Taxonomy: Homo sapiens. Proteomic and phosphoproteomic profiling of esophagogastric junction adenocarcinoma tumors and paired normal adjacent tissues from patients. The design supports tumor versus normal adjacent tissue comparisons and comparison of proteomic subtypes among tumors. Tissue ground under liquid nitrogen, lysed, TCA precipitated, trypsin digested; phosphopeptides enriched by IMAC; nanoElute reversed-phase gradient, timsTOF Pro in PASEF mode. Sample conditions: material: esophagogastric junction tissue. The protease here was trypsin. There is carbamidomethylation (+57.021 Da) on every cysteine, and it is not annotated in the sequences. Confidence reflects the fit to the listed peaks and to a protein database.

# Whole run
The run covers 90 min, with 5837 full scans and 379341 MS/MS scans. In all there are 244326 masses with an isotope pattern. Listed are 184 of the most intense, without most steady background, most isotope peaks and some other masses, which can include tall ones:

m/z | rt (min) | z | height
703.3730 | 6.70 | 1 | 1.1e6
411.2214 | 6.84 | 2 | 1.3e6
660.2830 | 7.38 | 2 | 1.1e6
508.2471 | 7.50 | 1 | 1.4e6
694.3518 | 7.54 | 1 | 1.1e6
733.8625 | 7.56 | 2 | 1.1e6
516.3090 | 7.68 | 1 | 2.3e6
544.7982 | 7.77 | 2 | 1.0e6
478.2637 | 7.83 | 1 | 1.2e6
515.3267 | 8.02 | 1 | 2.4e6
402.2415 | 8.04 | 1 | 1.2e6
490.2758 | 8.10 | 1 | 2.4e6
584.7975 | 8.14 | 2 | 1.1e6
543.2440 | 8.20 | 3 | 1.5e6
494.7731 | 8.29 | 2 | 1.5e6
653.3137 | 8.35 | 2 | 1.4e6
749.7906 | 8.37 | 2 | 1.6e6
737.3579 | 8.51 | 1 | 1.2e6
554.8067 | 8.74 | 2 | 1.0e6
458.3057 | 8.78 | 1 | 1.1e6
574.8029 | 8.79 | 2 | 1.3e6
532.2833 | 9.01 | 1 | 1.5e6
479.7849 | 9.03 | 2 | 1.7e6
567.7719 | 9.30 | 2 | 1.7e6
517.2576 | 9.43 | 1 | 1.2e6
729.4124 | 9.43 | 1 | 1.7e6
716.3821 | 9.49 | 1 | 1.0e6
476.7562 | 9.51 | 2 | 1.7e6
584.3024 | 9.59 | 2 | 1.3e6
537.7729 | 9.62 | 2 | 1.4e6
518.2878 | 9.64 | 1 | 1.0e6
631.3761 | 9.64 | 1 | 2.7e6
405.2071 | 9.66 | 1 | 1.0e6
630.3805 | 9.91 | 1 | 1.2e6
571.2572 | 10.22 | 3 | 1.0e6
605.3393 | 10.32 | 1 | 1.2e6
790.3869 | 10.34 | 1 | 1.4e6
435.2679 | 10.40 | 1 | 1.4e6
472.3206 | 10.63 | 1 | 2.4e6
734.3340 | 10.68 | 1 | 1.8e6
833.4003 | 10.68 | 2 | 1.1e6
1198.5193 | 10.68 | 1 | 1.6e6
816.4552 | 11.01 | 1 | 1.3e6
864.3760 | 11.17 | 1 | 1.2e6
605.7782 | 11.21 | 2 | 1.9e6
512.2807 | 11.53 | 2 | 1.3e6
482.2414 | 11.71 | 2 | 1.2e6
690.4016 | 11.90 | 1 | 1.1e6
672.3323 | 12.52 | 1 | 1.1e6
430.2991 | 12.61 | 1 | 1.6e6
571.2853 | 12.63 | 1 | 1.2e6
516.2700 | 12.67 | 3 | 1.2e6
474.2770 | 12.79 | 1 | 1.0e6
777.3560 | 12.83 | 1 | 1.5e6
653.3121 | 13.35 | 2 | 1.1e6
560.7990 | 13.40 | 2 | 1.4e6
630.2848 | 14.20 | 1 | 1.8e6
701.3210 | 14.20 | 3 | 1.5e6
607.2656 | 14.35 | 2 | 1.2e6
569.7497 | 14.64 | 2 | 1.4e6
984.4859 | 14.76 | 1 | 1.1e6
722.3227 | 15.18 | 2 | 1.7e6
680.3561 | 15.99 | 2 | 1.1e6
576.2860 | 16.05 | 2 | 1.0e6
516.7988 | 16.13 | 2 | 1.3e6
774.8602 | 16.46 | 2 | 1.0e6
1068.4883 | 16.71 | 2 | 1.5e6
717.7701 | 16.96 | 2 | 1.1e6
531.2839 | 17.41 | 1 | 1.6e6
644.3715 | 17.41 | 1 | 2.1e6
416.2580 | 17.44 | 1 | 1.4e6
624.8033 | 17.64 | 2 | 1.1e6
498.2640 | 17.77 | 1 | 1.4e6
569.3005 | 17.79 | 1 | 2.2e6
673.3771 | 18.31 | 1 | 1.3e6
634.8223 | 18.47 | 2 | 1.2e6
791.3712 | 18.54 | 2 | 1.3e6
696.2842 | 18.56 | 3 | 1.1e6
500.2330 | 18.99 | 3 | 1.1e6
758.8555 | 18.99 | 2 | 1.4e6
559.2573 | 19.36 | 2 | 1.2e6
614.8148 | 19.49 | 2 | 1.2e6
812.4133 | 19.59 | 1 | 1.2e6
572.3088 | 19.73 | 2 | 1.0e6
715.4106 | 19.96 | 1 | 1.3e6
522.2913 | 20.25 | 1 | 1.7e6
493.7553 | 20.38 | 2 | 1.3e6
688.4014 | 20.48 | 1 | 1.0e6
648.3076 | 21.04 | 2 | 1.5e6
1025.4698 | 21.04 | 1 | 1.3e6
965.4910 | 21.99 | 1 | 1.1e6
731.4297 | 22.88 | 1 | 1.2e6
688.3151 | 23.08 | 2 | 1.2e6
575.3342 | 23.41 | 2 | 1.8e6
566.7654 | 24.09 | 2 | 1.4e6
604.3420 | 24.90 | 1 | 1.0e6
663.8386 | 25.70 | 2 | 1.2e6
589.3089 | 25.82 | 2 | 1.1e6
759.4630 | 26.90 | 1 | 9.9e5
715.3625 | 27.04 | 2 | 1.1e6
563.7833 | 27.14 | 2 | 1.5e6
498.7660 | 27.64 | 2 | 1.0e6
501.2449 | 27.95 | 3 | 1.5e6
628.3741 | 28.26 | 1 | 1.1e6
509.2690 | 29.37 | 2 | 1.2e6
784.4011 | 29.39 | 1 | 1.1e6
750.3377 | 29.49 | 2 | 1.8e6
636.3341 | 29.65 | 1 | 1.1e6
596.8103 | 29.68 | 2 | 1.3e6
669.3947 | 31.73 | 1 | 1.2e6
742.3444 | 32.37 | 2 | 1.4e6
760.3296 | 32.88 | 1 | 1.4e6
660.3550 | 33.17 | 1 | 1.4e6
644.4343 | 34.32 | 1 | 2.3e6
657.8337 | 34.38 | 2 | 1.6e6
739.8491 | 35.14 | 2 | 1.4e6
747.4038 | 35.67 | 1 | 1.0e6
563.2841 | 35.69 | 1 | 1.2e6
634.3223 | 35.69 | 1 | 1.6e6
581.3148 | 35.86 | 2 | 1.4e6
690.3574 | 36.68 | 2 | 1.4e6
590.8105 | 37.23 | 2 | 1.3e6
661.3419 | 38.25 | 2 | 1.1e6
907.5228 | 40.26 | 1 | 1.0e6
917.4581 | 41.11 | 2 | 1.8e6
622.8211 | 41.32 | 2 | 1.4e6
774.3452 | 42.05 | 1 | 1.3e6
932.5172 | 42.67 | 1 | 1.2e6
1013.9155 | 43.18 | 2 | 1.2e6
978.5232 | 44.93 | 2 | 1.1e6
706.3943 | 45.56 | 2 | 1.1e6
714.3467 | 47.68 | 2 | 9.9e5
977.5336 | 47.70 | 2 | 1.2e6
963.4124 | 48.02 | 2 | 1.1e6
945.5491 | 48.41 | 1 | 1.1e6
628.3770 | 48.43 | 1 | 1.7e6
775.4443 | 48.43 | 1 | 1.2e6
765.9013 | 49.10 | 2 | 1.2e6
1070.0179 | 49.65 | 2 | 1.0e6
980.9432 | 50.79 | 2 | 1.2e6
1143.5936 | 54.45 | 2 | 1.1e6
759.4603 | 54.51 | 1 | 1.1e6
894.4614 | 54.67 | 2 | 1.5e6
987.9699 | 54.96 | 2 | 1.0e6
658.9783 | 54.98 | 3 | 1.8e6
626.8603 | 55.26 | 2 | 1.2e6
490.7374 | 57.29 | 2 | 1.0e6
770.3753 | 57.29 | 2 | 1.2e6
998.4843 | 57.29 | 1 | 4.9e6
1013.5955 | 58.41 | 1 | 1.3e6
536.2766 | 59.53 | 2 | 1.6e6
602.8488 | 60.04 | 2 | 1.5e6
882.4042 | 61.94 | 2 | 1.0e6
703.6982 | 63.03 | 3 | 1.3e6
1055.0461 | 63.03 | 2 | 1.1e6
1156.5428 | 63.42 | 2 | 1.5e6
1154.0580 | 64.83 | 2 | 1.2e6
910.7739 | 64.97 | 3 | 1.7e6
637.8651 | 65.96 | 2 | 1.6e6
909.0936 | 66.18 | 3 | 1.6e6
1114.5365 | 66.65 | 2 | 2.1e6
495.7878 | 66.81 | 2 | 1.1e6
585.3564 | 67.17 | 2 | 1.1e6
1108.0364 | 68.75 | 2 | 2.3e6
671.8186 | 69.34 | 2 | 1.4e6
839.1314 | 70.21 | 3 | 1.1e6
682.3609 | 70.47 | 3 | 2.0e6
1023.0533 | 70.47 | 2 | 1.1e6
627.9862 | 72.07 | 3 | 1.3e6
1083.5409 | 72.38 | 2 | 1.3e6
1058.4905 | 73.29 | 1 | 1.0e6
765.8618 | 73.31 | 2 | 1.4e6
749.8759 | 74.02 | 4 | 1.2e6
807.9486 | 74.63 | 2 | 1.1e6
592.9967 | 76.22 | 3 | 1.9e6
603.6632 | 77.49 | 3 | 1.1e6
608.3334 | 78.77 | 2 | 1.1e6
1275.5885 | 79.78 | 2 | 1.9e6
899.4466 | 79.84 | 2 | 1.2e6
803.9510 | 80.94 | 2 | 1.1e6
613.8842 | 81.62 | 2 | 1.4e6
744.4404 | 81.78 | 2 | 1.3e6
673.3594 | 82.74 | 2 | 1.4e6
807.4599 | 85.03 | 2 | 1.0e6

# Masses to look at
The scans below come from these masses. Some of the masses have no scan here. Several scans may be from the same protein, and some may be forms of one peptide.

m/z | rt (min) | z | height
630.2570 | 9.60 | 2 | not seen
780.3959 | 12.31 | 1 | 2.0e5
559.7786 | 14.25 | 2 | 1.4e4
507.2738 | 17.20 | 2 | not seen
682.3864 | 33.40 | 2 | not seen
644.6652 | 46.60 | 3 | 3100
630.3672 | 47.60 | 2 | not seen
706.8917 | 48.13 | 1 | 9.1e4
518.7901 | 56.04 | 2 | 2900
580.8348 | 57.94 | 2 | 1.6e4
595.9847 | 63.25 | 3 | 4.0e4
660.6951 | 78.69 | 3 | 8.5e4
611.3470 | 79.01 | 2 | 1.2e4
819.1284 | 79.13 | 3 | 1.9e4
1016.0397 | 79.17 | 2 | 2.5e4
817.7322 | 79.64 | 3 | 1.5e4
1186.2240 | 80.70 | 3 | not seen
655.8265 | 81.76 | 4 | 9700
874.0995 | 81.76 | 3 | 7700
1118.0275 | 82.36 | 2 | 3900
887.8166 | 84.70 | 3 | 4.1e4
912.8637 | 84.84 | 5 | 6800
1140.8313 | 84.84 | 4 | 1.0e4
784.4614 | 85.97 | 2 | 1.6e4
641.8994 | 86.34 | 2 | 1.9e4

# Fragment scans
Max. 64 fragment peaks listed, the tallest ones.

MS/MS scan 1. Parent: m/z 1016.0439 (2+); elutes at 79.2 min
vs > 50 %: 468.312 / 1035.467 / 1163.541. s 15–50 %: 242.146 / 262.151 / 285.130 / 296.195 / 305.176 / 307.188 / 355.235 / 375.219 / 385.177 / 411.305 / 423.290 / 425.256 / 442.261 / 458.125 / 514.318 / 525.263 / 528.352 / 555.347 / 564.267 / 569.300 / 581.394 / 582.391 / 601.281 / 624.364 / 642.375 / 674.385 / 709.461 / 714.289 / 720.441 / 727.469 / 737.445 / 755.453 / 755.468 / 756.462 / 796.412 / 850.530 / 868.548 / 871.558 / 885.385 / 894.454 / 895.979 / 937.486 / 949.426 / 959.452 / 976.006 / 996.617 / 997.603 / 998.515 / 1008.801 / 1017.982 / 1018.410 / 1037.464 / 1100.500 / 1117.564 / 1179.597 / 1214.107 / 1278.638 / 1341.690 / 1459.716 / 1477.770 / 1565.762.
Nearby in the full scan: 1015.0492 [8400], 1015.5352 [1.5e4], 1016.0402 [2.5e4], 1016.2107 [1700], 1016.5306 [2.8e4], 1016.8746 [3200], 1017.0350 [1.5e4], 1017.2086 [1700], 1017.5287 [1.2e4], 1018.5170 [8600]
Putative peptide: GAIILSSLLQSCDLEVANK
Conf.: 0.90
Protein: Pumilio homolog 3 (PUM3, Q15397)
Fragment annotation: 1035.467 = y9, 468.312 = b5, 1163.541 = y10, 442.261 = int. SLLQ, 355.235 = b4, 727.469 = a8, 737.445 = b8-H2O, 555.347 = b6, 755.468 = b8, 624.364 = b7-H2O, 850.530 = b9-H2O, 996.617 = b10, 868.548 = b9, 642.375 = b7, 1459.716 = y13-NH3, 1341.690 = b13-NH3, 242.146 = b3

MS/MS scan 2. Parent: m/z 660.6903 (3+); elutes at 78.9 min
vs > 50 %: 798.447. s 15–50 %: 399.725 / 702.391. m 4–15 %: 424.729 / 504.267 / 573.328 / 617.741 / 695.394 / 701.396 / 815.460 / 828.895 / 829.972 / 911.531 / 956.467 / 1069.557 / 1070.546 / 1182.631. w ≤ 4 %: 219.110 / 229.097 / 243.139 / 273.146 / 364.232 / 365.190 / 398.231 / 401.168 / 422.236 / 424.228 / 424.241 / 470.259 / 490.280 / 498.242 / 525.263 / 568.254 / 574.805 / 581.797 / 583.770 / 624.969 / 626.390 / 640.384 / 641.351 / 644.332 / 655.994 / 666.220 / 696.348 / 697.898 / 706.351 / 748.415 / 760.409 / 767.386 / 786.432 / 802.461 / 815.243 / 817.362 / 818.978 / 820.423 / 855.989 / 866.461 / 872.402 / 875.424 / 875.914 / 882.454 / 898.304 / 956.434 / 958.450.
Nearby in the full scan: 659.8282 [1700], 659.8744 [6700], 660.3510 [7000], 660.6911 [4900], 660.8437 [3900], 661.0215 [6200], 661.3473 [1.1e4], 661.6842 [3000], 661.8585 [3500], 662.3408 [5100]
Putative peptide: FHPSILTCLLPQLTSPR
Conf.: 0.90
Protein: Cullin-associated NEDD8-dissociated protein 1 (CAND1, Q86VP6)
Fragment annotation: 798.447 = y7, 399.725 = y7++, 1069.557 = b9, 956.467 = b8, 573.328 = y5, 695.394 = b6, 911.531 = y8, 1182.631 = b10, 701.396 = y6

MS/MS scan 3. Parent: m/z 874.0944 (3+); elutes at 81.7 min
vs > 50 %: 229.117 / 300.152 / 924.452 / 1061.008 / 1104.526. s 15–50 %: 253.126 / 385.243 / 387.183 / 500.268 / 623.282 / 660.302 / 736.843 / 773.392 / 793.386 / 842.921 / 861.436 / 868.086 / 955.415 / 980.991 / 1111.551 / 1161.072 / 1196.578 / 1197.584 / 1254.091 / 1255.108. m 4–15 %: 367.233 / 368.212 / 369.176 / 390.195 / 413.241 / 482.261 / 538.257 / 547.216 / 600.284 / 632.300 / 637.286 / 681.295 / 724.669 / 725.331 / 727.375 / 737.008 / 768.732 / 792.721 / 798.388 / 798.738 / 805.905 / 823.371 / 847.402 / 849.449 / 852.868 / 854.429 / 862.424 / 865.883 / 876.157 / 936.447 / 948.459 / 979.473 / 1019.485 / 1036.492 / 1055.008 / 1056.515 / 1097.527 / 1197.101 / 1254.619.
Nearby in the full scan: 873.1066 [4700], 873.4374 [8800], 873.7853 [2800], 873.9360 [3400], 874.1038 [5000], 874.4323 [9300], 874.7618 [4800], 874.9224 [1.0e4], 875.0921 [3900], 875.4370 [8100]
Putative peptide: IDALSCLYVILCNHSPQVFHPH
Conf.: 0.99
Protein: Cullin-associated NEDD8-dissociated protein 1 (CAND1, Q86VP6)
Fragment annotation: 1104.526 = y18++, 300.152 = b3, 1061.008 = y17++, 924.452 = y15++, 229.117 = b2, 793.386 = y13++, 842.921 = y14++, 980.991 = y16++, 1161.072 = y19++, 385.243 = a4, 660.302 = b6, 736.843 = y12++, 861.436 = y7, 1254.091 = y21++, 773.392 = b7, 500.268 = b5, 253.126 = y2, 868.086 = prec-H2O+++, 387.183 = int. DALS, 1196.578 = y20++, 948.459 = y8, 413.241 = b4, 936.447 = b8, 482.261 = b5-H2O, 600.284 = y10++, 390.195 = y3

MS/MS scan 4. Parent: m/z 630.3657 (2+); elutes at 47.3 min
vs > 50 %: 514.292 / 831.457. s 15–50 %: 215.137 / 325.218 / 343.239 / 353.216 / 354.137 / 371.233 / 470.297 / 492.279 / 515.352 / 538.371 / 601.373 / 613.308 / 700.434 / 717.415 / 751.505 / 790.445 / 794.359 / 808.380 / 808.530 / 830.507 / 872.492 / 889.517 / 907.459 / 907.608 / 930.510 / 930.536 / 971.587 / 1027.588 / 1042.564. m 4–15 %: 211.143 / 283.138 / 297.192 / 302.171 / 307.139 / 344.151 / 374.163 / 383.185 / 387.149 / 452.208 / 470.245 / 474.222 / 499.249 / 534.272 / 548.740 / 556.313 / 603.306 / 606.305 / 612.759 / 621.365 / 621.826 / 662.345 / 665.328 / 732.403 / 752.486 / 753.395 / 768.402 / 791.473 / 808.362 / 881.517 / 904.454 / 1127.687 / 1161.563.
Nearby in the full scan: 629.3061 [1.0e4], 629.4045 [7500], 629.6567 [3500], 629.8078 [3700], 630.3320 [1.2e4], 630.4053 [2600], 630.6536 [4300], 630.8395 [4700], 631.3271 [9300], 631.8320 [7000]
Putative peptide: GVTIVKPIVYGN
Conf.: 0.99
Protein: YEATS domain-containing protein 4 (YEATS4, O95619)
Fragment annotation: 889.517 = y8, 790.445 = y7, 808.530 = b8, 470.297 = b5, 872.492 = y8-NH3, 907.608 = b9, 371.233 = b4, 353.216 = b4-H2O, 662.345 = y6, 452.208 = y4, 1127.687 = b11, 621.365 = prec-H2O++

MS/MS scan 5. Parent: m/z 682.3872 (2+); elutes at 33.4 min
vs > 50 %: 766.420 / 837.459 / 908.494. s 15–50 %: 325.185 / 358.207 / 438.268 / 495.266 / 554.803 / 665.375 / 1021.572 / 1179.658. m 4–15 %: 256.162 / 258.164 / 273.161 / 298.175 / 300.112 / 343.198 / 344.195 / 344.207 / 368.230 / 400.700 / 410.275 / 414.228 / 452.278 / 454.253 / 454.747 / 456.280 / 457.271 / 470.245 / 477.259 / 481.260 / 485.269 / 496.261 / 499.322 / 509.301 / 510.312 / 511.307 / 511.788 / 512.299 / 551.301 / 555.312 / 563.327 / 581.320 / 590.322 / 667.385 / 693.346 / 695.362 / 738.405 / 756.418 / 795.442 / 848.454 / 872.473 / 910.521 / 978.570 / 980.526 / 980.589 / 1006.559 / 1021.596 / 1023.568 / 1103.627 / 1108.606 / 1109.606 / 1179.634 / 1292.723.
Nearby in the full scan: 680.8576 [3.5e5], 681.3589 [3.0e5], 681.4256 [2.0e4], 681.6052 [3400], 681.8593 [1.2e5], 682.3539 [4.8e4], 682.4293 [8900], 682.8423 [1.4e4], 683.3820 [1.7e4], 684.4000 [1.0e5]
Putative peptide: AIASLAATGLHPGGK
Conf.: 0.99
Protein: Pumilio homolog 3 (PUM3, Q15397)
Fragment annotation: 908.494 = y10, 837.459 = y9, 766.420 = y8, 358.207 = y4, 325.185 = b4-H2O, 495.266 = y5, 1021.572 = y11, 438.268 = b5-H2O, 665.375 = y7, 1179.658 = y13, 554.803 = y12++, 456.280 = b5, 581.320 = y13-H2O++, 738.405 = b9-H2O, 1108.606 = y12, 1006.559 = b11, 509.301 = b6-H2O, 454.747 = y10++, 756.418 = b9, 256.162 = b3, 590.322 = y13++, 1103.627 = b12, 978.570 = a11, 1292.723 = y14, 343.198 = b4

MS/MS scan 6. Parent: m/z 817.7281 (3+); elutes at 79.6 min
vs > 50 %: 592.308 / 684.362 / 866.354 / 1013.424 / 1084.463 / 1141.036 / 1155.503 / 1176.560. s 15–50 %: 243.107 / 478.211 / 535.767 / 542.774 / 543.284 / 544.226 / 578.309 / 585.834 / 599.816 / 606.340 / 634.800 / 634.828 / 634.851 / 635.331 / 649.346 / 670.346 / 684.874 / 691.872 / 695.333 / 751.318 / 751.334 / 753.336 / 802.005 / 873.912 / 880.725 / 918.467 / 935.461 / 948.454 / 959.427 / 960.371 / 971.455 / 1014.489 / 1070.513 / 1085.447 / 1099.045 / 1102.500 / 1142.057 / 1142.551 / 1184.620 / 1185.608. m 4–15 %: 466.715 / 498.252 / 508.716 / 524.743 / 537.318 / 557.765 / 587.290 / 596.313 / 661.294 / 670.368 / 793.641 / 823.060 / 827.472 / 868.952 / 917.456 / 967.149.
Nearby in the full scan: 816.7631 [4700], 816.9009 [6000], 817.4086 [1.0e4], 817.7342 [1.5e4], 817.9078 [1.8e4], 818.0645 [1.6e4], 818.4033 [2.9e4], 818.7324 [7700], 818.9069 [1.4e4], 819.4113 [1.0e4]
Putative peptide: VAN[Deamidated]GQYSHLVLLAAFDCIDDTK
Conf.: 0.90
Protein: Pumilio homolog 3 (PUM3, Q15397)
Fragment annotation: 1013.424 = y8, 866.354 = y7, 684.362 = b13++, 1084.463 = y9, 1155.503 = y10, 592.308 = b11++, 1176.560 = y21++, 1141.036 = y20++, 1070.513 = b10, 634.800 = y11++, 478.211 = y4, 535.767 = b10++, 971.455 = b9, 1102.500 = b20++, 751.334 = y6

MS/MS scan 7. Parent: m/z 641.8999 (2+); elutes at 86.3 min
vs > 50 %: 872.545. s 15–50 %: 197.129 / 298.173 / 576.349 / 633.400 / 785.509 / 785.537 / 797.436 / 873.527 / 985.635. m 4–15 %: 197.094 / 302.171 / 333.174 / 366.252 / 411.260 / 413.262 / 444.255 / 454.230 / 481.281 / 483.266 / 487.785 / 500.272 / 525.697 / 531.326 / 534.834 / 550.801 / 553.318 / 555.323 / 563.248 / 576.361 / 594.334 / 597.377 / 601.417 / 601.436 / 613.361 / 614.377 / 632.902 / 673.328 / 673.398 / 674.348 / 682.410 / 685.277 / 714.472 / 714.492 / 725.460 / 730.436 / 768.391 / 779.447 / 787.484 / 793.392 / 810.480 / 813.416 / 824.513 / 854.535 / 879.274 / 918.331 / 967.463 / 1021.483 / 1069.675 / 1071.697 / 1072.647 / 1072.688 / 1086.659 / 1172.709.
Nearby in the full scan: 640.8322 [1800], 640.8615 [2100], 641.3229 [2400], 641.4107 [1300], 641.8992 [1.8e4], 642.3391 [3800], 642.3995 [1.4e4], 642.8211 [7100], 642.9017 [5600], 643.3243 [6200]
Putative peptide: [Delta:H(2)C(2)]-LGTLSALDILIK
Conf.: 0.85
Protein: Cullin-associated NEDD8-dissociated protein 1 (CAND1, Q86VP6)
Fragment annotation: 872.545 = y8, 785.509 = y7, 298.173 = b3, 197.129 = b2, 633.400 = prec-NH3++, 985.635 = y9, 797.436 = b8, 534.834 = y10-H2O++, 302.171 = int. TLS, 714.472 = y6, 632.902 = prec-H2O++, 1086.659 = y10, 682.410 = b7, 854.535 = y8-H2O, 411.260 = b4

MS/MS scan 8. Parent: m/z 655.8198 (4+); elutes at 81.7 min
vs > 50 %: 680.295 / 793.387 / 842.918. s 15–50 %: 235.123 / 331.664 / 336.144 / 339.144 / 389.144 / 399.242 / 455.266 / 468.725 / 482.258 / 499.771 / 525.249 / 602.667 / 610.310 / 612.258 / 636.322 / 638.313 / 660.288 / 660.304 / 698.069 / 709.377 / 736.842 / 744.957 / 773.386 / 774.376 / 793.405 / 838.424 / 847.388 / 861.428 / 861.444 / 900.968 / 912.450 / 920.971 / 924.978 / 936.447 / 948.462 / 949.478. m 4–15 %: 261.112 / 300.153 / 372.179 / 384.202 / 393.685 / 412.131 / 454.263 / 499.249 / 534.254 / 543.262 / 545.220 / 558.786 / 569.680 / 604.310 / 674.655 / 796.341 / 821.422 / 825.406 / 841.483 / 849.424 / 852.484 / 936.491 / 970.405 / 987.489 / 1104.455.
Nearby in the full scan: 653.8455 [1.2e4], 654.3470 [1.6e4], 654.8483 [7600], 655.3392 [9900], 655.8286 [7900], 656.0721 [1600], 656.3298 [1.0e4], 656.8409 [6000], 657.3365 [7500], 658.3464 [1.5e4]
The same neutral mass as scan 3, in a different charge state and at about the same time. The peaks in common include scan 3's b6, b7, b8, y7, y8, y12++, y13++ and y14++.
Putative peptide: IDALSCLYVILCNHSPQVFHPH
Conf.: 0.99
Protein: Cullin-associated NEDD8-dissociated protein 1 (CAND1, Q86VP6)
Fragment annotation: 842.918 = y14++, 680.295 = y11++, 793.387 = y13++, 773.386 = b7, 660.304 = b6, 736.842 = y12++, 861.444 = y7, 936.447 = b8, 948.462 = y8, 482.258 = b5-H2O, 636.322 = y5, 774.376 = y19+++, 372.179 = y3-H2O, 384.202 = int. VFH, 534.254 = y9-H2O++, 300.153 = b3, 543.262 = y9++

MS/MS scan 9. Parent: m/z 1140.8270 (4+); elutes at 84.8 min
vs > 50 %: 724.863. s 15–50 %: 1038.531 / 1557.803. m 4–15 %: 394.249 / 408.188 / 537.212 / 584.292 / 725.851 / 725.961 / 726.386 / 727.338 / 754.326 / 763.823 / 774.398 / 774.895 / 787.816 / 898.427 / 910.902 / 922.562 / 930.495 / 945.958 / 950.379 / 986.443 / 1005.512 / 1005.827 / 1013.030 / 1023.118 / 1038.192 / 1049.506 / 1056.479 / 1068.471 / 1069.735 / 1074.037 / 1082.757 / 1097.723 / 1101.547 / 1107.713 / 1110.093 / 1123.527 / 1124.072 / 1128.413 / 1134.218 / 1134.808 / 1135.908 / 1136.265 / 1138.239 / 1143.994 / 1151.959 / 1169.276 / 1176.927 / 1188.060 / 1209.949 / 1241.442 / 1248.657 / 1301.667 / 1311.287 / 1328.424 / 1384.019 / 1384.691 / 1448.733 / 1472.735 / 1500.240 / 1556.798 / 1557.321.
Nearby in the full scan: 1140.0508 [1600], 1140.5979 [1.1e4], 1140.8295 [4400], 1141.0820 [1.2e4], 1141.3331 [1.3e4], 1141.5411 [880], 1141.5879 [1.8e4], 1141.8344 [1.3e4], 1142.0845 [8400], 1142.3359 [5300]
Putative peptide: IDALSCLYVILCNHSPQVFHPHVQALVPPVVACVGDPFYK
Conf.: 0.60
Protein: Cullin-associated NEDD8-dissociated protein 1 (CAND1, Q86VP6), if the peptide is right
Fragment annotation: 724.863 = y13++, 1448.733 = y13, 1038.192 = b27+++, 408.188 = int. PFY, 1138.239 = y30+++, 1135.908 = b30+++, 1056.479 = y9, 1556.798 = b27++, 930.495 = y17++, 774.895 = y14++ isotope, 774.398 = y14++

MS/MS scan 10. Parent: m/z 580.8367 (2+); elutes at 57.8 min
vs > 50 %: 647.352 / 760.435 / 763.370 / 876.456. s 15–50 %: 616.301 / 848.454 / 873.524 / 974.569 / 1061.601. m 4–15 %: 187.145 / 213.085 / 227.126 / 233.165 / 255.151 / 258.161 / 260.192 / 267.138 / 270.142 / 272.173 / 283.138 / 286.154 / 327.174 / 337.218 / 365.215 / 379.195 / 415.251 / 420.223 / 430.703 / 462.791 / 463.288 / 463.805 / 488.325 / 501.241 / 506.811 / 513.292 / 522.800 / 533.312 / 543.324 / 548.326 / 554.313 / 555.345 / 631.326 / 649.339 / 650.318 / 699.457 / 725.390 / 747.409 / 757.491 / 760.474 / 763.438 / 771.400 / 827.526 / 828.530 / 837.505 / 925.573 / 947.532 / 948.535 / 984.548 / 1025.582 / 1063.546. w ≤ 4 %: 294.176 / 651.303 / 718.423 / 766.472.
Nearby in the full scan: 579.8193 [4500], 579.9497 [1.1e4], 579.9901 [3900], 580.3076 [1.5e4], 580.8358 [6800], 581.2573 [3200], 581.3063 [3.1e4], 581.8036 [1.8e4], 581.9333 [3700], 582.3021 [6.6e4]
Putative peptide: VSTIINICLK
Conf.: 0.99
Protein: Cullin-associated NEDD8-dissociated protein 1 (CAND1, Q86VP6)
Fragment annotation: 760.435 = y6, 647.352 = y5, 873.524 = y7, 974.569 = y8, 1061.601 = y9, 260.192 = y2, 533.312 = y4, 415.251 = int. STII, 420.223 = y3, 270.142 = b3-H2O

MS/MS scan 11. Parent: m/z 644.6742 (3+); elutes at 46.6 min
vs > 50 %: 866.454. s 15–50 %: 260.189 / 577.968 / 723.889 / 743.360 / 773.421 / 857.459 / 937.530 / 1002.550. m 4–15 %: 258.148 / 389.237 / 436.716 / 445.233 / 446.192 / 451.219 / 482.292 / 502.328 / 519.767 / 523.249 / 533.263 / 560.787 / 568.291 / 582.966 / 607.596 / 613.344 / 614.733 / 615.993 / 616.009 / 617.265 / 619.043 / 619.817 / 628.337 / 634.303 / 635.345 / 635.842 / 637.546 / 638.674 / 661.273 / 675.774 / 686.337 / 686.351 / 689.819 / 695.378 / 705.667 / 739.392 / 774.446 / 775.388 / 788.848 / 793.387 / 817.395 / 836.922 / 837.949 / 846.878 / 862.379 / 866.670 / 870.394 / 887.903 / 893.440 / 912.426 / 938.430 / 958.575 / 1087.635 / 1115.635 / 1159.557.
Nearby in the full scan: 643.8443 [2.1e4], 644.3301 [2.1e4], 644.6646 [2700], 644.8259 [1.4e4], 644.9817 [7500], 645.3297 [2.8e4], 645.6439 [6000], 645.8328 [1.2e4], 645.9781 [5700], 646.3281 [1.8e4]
Putative peptide: SLGEVGHHIDLSGQLELK
Conf.: 0.99
Protein: Cullin-associated NEDD8-dissociated protein 1 (CAND1, Q86VP6)
Fragment annotation: 866.454 = y16++, 723.889 = y13++, 773.421 = y14++, 857.459 = y16-H2O++, 1002.550 = y9, 638.674 = prec-H2O+++, 502.328 = y4, 523.249 = b10++, 695.378 = y12++, 613.344 = y5-NH3, 817.395 = b8, 389.237 = y3, 1115.635 = y10, 258.148 = b3, 445.233 = int. GHHI, 774.446 = y7, 837.949 = y15++, 836.922 = b16++

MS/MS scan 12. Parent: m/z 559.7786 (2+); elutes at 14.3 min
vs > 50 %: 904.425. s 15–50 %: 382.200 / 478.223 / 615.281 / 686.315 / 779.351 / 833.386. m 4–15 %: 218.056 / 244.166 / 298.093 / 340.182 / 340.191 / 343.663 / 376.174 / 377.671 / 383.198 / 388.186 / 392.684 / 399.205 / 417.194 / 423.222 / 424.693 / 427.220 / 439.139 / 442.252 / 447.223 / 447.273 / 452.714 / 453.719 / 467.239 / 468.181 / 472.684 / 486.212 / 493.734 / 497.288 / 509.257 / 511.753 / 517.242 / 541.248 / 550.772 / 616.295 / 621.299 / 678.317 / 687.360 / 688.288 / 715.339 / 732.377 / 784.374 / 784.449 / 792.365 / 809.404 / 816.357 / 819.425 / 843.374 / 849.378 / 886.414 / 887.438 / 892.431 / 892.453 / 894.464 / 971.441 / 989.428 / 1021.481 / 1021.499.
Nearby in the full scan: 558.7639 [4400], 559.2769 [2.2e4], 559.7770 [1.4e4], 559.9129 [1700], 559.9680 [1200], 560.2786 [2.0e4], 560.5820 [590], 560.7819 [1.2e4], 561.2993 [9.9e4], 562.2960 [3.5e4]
Putative peptide: TIAFAHDSTR
Conf.: 0.99
Protein: Pumilio homolog 3 (PUM3, Q15397)
Fragment annotation: 904.425 = y8, 686.315 = y6, 833.386 = y7, 615.281 = y5, 478.223 = y4, 550.772 = prec-H2O++, 509.257 = y9++, 452.714 = y8++, 816.357 = y7-NH3, 417.194 = y7++, 343.663 = y6++, 886.414 = y8-H2O

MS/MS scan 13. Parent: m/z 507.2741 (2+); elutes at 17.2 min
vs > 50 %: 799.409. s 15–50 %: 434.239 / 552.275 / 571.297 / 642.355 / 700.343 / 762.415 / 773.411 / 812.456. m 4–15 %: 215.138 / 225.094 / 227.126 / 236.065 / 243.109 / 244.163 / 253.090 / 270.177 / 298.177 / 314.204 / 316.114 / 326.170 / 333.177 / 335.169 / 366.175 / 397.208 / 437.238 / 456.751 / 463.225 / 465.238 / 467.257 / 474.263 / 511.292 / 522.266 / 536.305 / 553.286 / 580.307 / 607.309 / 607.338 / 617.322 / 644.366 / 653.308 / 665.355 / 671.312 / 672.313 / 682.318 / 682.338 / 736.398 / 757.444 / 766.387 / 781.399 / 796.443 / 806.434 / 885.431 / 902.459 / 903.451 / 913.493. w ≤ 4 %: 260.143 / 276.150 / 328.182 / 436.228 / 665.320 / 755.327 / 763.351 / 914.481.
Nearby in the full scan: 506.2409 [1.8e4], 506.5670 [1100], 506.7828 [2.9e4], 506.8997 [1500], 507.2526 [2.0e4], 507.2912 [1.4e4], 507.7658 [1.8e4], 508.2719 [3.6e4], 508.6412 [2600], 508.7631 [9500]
Putative peptide: TLVEHVGMK
Conf.: 0.99
Protein: Pumilio homolog 3 (PUM3, Q15397)
Fragment annotation: 799.409 = y7, 700.343 = y6, 571.297 = y5, 434.239 = y4, 580.307 = b5, 366.175 = int. VEH, 682.338 = y6-H2O, 314.204 = b3, 335.169 = y3, 215.138 = b2, 456.751 = y8++, 736.398 = b7, 781.399 = y7-H2O, 260.143 = y2-H2O

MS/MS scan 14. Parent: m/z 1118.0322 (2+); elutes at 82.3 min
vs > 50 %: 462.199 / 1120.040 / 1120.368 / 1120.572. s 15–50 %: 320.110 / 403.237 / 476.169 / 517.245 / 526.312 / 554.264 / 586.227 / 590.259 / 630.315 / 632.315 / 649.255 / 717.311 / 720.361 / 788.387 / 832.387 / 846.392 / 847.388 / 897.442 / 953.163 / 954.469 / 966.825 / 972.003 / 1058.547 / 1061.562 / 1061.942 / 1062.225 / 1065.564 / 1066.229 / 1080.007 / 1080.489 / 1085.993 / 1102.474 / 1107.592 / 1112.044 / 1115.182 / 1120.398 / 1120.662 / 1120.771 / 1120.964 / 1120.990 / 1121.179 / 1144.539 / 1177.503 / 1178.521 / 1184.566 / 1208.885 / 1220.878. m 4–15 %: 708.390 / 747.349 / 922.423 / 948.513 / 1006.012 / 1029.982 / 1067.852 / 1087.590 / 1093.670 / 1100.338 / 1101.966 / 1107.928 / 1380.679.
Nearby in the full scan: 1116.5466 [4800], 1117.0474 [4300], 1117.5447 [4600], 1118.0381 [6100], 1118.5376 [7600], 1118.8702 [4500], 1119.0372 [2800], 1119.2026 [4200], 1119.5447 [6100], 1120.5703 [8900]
Putative peptide: SACVLVSDILGSATGDVQPTMN
Conf.: 0.60
Protein: Pumilio homolog 3 (PUM3, Q15397), if the peptide is right
Fragment annotation: 462.199 = y4, 590.259 = y5, 1058.547 = b10, 1102.474 = y11-H2O, 832.387 = b8, 630.315 = b6, 1177.503 = y12

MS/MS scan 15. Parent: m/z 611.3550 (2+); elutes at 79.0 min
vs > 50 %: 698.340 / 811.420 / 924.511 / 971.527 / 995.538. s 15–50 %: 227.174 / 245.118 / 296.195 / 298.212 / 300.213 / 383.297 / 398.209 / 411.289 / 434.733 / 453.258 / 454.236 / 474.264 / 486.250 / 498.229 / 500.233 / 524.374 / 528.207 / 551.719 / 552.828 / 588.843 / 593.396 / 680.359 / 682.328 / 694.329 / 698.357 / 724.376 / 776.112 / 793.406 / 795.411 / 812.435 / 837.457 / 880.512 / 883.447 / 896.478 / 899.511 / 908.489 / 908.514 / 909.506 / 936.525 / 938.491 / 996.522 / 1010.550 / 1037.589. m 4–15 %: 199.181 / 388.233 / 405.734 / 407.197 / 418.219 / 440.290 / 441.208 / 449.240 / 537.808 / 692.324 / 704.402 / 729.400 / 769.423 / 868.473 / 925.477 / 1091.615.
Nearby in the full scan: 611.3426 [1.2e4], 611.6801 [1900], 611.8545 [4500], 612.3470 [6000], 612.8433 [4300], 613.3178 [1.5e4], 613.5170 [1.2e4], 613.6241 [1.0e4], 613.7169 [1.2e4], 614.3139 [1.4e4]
Putative peptide: LLALLSLGEVGH
Conf.: 0.99
Protein: Cullin-associated NEDD8-dissociated protein 1 (CAND1, Q86VP6)
Fragment annotation: 698.340 = y7, 995.538 = y10, 811.420 = y8, 924.511 = y9, 793.406 = y8-H2O, 524.374 = b5, 298.212 = b3, 498.229 = y5, 227.174 = b2, 383.297 = a4, 593.396 = b6-H2O, 411.289 = b4, 199.181 = a2, 441.208 = y4

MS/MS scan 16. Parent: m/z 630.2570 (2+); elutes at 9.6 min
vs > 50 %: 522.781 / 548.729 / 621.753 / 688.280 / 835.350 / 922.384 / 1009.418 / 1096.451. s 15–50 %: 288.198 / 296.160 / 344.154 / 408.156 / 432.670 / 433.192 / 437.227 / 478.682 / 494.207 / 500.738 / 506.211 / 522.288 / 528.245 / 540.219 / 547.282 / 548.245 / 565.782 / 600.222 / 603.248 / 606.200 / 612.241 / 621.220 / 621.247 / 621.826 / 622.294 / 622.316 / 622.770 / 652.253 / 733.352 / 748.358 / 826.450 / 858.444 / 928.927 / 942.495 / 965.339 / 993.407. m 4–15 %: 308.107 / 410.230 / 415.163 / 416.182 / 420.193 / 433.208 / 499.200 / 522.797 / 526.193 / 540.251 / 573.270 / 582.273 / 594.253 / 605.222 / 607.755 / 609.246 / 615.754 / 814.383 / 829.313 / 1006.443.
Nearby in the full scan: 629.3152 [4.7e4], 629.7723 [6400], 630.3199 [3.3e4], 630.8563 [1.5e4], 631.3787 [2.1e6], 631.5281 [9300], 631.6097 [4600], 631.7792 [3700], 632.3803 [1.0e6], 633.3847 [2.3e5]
Putative peptide: YSSSFCTHDR
Conf.: 0.99
Protein: Thymidine kinase, cytosolic (TK1, P04183)
Fragment annotation: 688.280 = y5, 548.729 = y9++, 1096.451 = y9, 835.350 = y6, 922.384 = y7, 1009.418 = y8, 621.753 = prec-NH3++, 540.219 = y9-NH3++, 528.245 = y4, 621.247 = prec-H2O++

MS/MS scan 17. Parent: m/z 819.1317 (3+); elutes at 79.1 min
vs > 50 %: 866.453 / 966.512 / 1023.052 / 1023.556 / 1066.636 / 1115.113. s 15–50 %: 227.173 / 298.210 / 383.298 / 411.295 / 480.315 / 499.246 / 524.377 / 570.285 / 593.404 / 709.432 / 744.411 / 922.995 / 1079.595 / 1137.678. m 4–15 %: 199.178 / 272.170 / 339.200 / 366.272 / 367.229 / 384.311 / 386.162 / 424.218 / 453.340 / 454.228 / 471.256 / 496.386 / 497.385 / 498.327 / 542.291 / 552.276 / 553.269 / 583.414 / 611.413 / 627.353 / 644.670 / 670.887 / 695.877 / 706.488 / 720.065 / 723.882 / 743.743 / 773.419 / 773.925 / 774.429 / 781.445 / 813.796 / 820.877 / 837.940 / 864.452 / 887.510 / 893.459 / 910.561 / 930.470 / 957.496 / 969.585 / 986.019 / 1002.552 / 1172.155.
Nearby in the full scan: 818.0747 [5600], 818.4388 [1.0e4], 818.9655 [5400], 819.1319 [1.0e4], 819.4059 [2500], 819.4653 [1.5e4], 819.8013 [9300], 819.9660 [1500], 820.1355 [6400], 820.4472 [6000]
Compared with scan 11, the neutral mass is about 523.37 Da heavier. Shared peaks include scan 11's y7, y9, y13++, y14++, y15++ and y16++.
Putative peptide: LLALLSLGEVGHHIDLSGQLELK
Conf.: 0.99
Protein: Cullin-associated NEDD8-dissociated protein 1 (CAND1, Q86VP6)
Fragment annotation: 966.512 = y18++, 1023.556 = y19++ isotope, 866.453 = y16++, 1066.636 = b11, 1023.052 = y19++, 1115.113 = y21++, 298.210 = b3, 411.295 = b4, 922.995 = y17++, 1079.595 = y20++, 524.377 = b5, 383.298 = a4, 593.404 = b6-H2O, 227.173 = b2, 743.743 = y21+++, 1002.552 = y9, 774.429 = y7, 887.510 = y8, 720.065 = y20+++, 773.925 = y14++ isotope, 496.386 = a5, 723.882 = y13++, 611.413 = b6, 837.940 = y15++, 773.419 = y14++, 706.488 = b7-H2O, 199.178 = a2, 670.887 = b13++, 910.561 = b9, 957.496 = y18-H2O++, 583.414 = a6
Likely also present: AGEQLAPFLPQLVPR, 2+, precursor 818.46. Ions: 272.170 = y2, 499.246 = b5, 570.285 = b6, 709.432 = y6, 969.585 = y8, 1137.678 = y10

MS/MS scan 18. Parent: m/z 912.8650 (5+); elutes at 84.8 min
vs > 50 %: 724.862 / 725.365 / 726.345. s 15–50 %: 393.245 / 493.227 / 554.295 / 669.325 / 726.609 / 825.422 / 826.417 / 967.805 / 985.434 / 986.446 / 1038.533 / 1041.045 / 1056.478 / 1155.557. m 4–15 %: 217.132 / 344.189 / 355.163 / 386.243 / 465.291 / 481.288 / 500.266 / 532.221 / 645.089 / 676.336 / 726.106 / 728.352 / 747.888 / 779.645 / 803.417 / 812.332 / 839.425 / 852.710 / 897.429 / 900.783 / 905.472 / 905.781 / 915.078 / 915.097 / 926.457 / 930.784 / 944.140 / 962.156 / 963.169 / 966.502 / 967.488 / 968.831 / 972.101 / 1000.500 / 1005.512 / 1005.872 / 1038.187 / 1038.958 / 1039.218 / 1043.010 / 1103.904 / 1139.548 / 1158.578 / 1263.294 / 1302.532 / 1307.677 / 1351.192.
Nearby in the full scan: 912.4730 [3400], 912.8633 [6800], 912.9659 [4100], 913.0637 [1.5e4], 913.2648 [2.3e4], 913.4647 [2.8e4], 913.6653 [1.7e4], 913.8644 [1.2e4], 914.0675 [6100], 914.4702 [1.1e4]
Putative peptide: IDALSCLYVILCNHSPQVFHPHVQALVPPVVACVGDPFYK
Conf.: 0.90
Protein: Cullin-associated NEDD8-dissociated protein 1 (CAND1, Q86VP6)
Fragment annotation: 725.365 = y13++ isotope, 724.862 = y13++, 726.345 = y6, 669.325 = y5, 1056.478 = y9, 986.446 = y8 isotope, 554.295 = y4, 985.434 = y8, 826.417 = y22+++, 393.245 = int. VPPV, 493.227 = y8++, 1155.557 = y10, 825.422 = y7, 500.266 = b5, 967.488 = b25+++, 1351.192 = b23++, 1263.294 = y33+++, 1038.187 = b27+++, 676.336 = y12++, 355.163 = y6-NH3++

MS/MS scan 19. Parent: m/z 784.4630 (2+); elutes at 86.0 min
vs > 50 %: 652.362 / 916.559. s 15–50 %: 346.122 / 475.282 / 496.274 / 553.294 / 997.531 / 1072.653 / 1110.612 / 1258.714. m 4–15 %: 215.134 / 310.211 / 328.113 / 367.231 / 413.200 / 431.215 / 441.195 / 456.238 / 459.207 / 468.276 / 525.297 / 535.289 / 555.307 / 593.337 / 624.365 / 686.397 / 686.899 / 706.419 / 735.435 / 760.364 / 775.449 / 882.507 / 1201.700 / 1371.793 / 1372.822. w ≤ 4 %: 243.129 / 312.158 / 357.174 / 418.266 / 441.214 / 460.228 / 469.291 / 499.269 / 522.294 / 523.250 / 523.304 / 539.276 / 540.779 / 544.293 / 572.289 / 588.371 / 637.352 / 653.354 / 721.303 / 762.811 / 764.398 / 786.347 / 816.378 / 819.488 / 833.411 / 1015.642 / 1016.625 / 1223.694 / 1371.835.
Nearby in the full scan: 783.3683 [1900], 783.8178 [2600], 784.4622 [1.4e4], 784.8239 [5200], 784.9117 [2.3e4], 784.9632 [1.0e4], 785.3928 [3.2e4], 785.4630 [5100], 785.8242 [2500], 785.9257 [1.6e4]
Putative peptide: PVLGEGVPILASFLR
Conf.: 0.99
Protein: Cullin-associated NEDD8-dissociated protein 1 (CAND1, Q86VP6)
Fragment annotation: 916.559 = y8, 652.362 = b7, 553.294 = b6, 1072.653 = y10, 1258.714 = y12, 496.274 = b5, 624.365 = a7, 706.419 = y6, 1371.793 = y13, 310.211 = b3, 775.449 = prec-H2O++, 686.899 = y13++ isotope, 1201.700 = y11, 593.337 = y5, 525.297 = a6, 367.231 = b4, 686.397 = y13++, 468.276 = a5, 535.289 = b6-H2O, 357.174 = int. LGEG, 522.294 = y4

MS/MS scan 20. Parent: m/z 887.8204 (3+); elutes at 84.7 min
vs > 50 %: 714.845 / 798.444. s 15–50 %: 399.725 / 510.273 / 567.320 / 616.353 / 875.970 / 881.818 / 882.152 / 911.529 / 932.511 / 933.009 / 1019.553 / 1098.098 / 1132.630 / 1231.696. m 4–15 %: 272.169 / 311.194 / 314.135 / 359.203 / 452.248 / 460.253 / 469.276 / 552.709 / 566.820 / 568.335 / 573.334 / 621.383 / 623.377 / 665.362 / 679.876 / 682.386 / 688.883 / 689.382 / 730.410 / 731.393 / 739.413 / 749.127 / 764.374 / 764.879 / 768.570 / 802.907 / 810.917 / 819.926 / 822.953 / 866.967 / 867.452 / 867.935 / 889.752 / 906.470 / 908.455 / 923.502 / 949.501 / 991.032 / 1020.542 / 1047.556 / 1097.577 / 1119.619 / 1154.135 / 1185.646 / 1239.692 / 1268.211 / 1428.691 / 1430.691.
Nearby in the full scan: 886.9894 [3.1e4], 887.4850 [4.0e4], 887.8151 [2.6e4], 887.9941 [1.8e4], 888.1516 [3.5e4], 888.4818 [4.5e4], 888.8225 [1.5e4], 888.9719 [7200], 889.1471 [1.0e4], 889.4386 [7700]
Relative to scan 2, the neutral mass is about 681.39 Da heavier. Recurring here: scan 2's y5, y7, y7++ and y8.
Putative peptide: QGGLLVNFHPSILTCLLPQLTSPR
Conf.: 0.90
Protein: Cullin-associated NEDD8-dissociated protein 1 (CAND1, Q86VP6)
Fragment annotation: 798.444 = y7, 882.152 = prec-NH3+++, 875.970 = b16++, 933.009 = b17++ isotope, 881.818 = prec-H2O+++, 911.529 = y8, 399.725 = y7++, 932.511 = b17++, 452.248 = b5-NH3, 867.452 = b16-NH3++, 739.413 = b14++, 923.502 = b17-H2O++, 469.276 = b5, 679.876 = b13-H2O++, 359.203 = y3, 810.917 = b15-NH3++, 682.386 = b7, 568.335 = b6, 460.253 = y4, 689.382 = b13++ isotope, 665.362 = b7-NH3, 949.501 = b9-NH3, 573.334 = y5, 272.169 = y2, 1047.556 = y18++, 688.883 = b13++, 866.967 = b16-H2O++, 730.410 = b14-H2O++

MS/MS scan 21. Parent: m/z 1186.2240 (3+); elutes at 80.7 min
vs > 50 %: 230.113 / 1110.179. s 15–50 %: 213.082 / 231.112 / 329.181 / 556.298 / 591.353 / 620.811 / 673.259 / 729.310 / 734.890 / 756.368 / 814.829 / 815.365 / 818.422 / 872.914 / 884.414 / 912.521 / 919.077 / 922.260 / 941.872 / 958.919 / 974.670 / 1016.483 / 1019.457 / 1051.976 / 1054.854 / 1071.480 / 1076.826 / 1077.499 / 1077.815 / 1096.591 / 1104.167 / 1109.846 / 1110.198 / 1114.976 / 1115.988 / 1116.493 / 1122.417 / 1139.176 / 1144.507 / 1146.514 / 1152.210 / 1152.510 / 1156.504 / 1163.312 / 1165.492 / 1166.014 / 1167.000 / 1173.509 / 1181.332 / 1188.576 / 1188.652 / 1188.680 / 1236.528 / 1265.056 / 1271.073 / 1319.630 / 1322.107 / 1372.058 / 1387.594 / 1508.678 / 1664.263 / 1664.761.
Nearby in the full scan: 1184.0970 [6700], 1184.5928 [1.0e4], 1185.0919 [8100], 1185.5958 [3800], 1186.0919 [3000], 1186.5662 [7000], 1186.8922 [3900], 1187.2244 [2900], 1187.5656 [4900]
Putative peptide: QTRPVQSWLCDPDAMEQGETPLTMLQSQVPN
Conf.: 0.60
Protein: Cullin-associated NEDD8-dissociated protein 1 (CAND1, Q86VP6), if the peptide is right
Fragment annotation: 230.113 = b2, 1664.761 = b29++ isotope, 1096.591 = b9, 1165.492 = b20++, 1156.504 = b20-H2O++, 884.414 = b15-H2O++, 213.082 = b2-NH3, 1109.846 = y29+++, 1664.263 = b29++, 329.181 = y3, 1114.976 = b19++

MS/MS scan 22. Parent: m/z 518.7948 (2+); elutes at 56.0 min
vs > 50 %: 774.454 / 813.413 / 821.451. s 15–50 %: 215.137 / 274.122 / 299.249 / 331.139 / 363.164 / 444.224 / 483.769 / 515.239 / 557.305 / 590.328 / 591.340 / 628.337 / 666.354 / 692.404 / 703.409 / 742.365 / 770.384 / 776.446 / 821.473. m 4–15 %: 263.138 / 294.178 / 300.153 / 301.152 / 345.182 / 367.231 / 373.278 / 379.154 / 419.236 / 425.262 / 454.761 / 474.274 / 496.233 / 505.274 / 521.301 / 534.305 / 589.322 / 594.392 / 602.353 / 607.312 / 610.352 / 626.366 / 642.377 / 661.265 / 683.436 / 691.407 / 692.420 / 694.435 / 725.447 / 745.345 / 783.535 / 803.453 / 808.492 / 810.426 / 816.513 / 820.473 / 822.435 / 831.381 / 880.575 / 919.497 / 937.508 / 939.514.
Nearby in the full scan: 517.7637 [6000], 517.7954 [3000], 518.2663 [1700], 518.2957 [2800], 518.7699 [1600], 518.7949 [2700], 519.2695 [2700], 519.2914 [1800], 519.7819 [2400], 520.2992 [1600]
Putative peptide: VYAIGCLLK
Conf.: 0.98
Protein: Bifunctional peptidase and arginyl-hydroxylase JMJD5 (KDM8, Q8N371)
Fragment annotation: 774.454 = y7, 703.409 = y6, 590.328 = y5, 263.138 = b2, 937.508 = y8, 373.278 = y3

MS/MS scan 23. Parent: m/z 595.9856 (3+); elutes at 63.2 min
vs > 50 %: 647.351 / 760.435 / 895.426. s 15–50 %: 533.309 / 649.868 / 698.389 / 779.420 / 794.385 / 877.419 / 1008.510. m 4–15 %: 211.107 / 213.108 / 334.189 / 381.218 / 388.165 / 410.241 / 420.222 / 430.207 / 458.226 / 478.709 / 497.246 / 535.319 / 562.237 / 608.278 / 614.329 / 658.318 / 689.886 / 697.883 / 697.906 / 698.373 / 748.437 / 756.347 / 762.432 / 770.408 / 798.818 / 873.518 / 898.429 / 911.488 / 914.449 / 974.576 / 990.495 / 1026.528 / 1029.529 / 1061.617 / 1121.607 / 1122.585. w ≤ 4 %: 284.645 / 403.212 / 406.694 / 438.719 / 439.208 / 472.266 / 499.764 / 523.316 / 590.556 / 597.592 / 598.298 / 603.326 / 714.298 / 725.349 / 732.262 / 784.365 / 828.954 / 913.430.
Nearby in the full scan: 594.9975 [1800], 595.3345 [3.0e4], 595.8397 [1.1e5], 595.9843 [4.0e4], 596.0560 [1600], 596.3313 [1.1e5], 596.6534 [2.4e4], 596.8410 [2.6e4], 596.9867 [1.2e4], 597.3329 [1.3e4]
Compared with scan 10, this peptide measures about 625.28 Da heavier. Shared peaks include that scan's y3, y4, y5, y6, y7, y8 and y9.
Putative peptide: EVYPHVSTIINICLK
Conf.: 0.99
Protein: Cullin-associated NEDD8-dissociated protein 1 (CAND1, Q86VP6)
Fragment annotation: 647.351 = y5, 760.435 = y6, 895.426 = b8-H2O, 1008.510 = b9-H2O, 779.420 = y13++, 533.309 = y4, 794.385 = b7-H2O, 1026.528 = b9, 420.222 = y3, 974.576 = y8, 388.165 = int. NIC, 697.906 = y12++, 1061.617 = y9, 770.408 = y13-H2O++, 873.518 = y7, 497.246 = int. VYPH, 1121.607 = b10-H2O, 608.278 = b5-H2O, 211.107 = b2-H2O, 725.349 = b6, 406.694 = b7++, 913.430 = b8, 828.954 = y14++

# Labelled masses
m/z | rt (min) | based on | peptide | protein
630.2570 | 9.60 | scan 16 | YSSSFCTHDR | TK1
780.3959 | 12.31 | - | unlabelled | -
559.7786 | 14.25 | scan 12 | TIAFAHDSTR | PUM3
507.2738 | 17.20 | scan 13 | TLVEHVGMK | PUM3
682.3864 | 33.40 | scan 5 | AIASLAATGLHPGGK | PUM3
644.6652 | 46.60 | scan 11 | SLGEVGHHIDLSGQLELK | CAND1
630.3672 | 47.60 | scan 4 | GVTIVKPIVYGN | YEATS4
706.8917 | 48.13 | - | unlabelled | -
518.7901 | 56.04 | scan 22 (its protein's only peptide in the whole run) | VYAIGCLLK | KDM8 (rests on one peptide)
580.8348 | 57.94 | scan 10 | VSTIINICLK | CAND1
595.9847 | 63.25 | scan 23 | EVYPHVSTIINICLK | CAND1
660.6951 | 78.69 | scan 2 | FHPSILTCLLPQLTSPR | CAND1
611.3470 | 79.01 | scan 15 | LLALLSLGEVGH | CAND1
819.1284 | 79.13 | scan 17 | LLALLSLGEVGHHIDLSGQLELK | CAND1
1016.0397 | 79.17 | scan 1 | GAIILSSLLQSCDLEVANK | PUM3
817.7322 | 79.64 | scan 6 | VAN[Deamidated]GQYSHLVLLAAFDCIDDTK | PUM3
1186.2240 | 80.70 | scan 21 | QTRPVQSWLCDPDAMEQGETPLTMLQSQVPN (uncertain) | CAND1, if the peptide is right
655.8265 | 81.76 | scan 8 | IDALSCLYVILCNHSPQVFHPH | CAND1
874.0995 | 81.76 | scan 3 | IDALSCLYVILCNHSPQVFHPH | CAND1
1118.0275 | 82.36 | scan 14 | SACVLVSDILGSATGDVQPTMN (uncertain) | PUM3, if the peptide is right
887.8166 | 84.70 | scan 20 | QGGLLVNFHPSILTCLLPQLTSPR | CAND1
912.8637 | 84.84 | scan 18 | IDALSCLYVILCNHSPQVFHPHVQALVPPVVACVGDPFYK | CAND1
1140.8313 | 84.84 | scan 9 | IDALSCLYVILCNHSPQVFHPHVQALVPPVVACVGDPFYK (uncertain) | CAND1, if the peptide is right
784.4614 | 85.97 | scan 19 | PVLGEGVPILASFLR | CAND1
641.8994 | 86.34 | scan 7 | [Delta:H(2)C(2)]-LGTLSALDILIK | CAND1

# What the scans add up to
- Scans 1, 5, 6, 12 and 13: 5 peptides of Pumilio homolog 3 (PUM3, Q15397). These scans cover residues 172-181, 394-415, 528-542, 580-588 and 599-617 of its 648 residues. Scan 14 may belong here too.
- Scans 2, 3, 7, 8, 10, 11, 15, 17, 18, 19, 20 and 23: 11 peptides of Cullin-associated NEDD8-dissociated protein 1 (CAND1, Q86VP6). These scans cover residues 165-188, 289-303, 495-534, 646-660, 668-679 and 836-858 of its 1230 residues. Scans 9 and 21 may belong here too.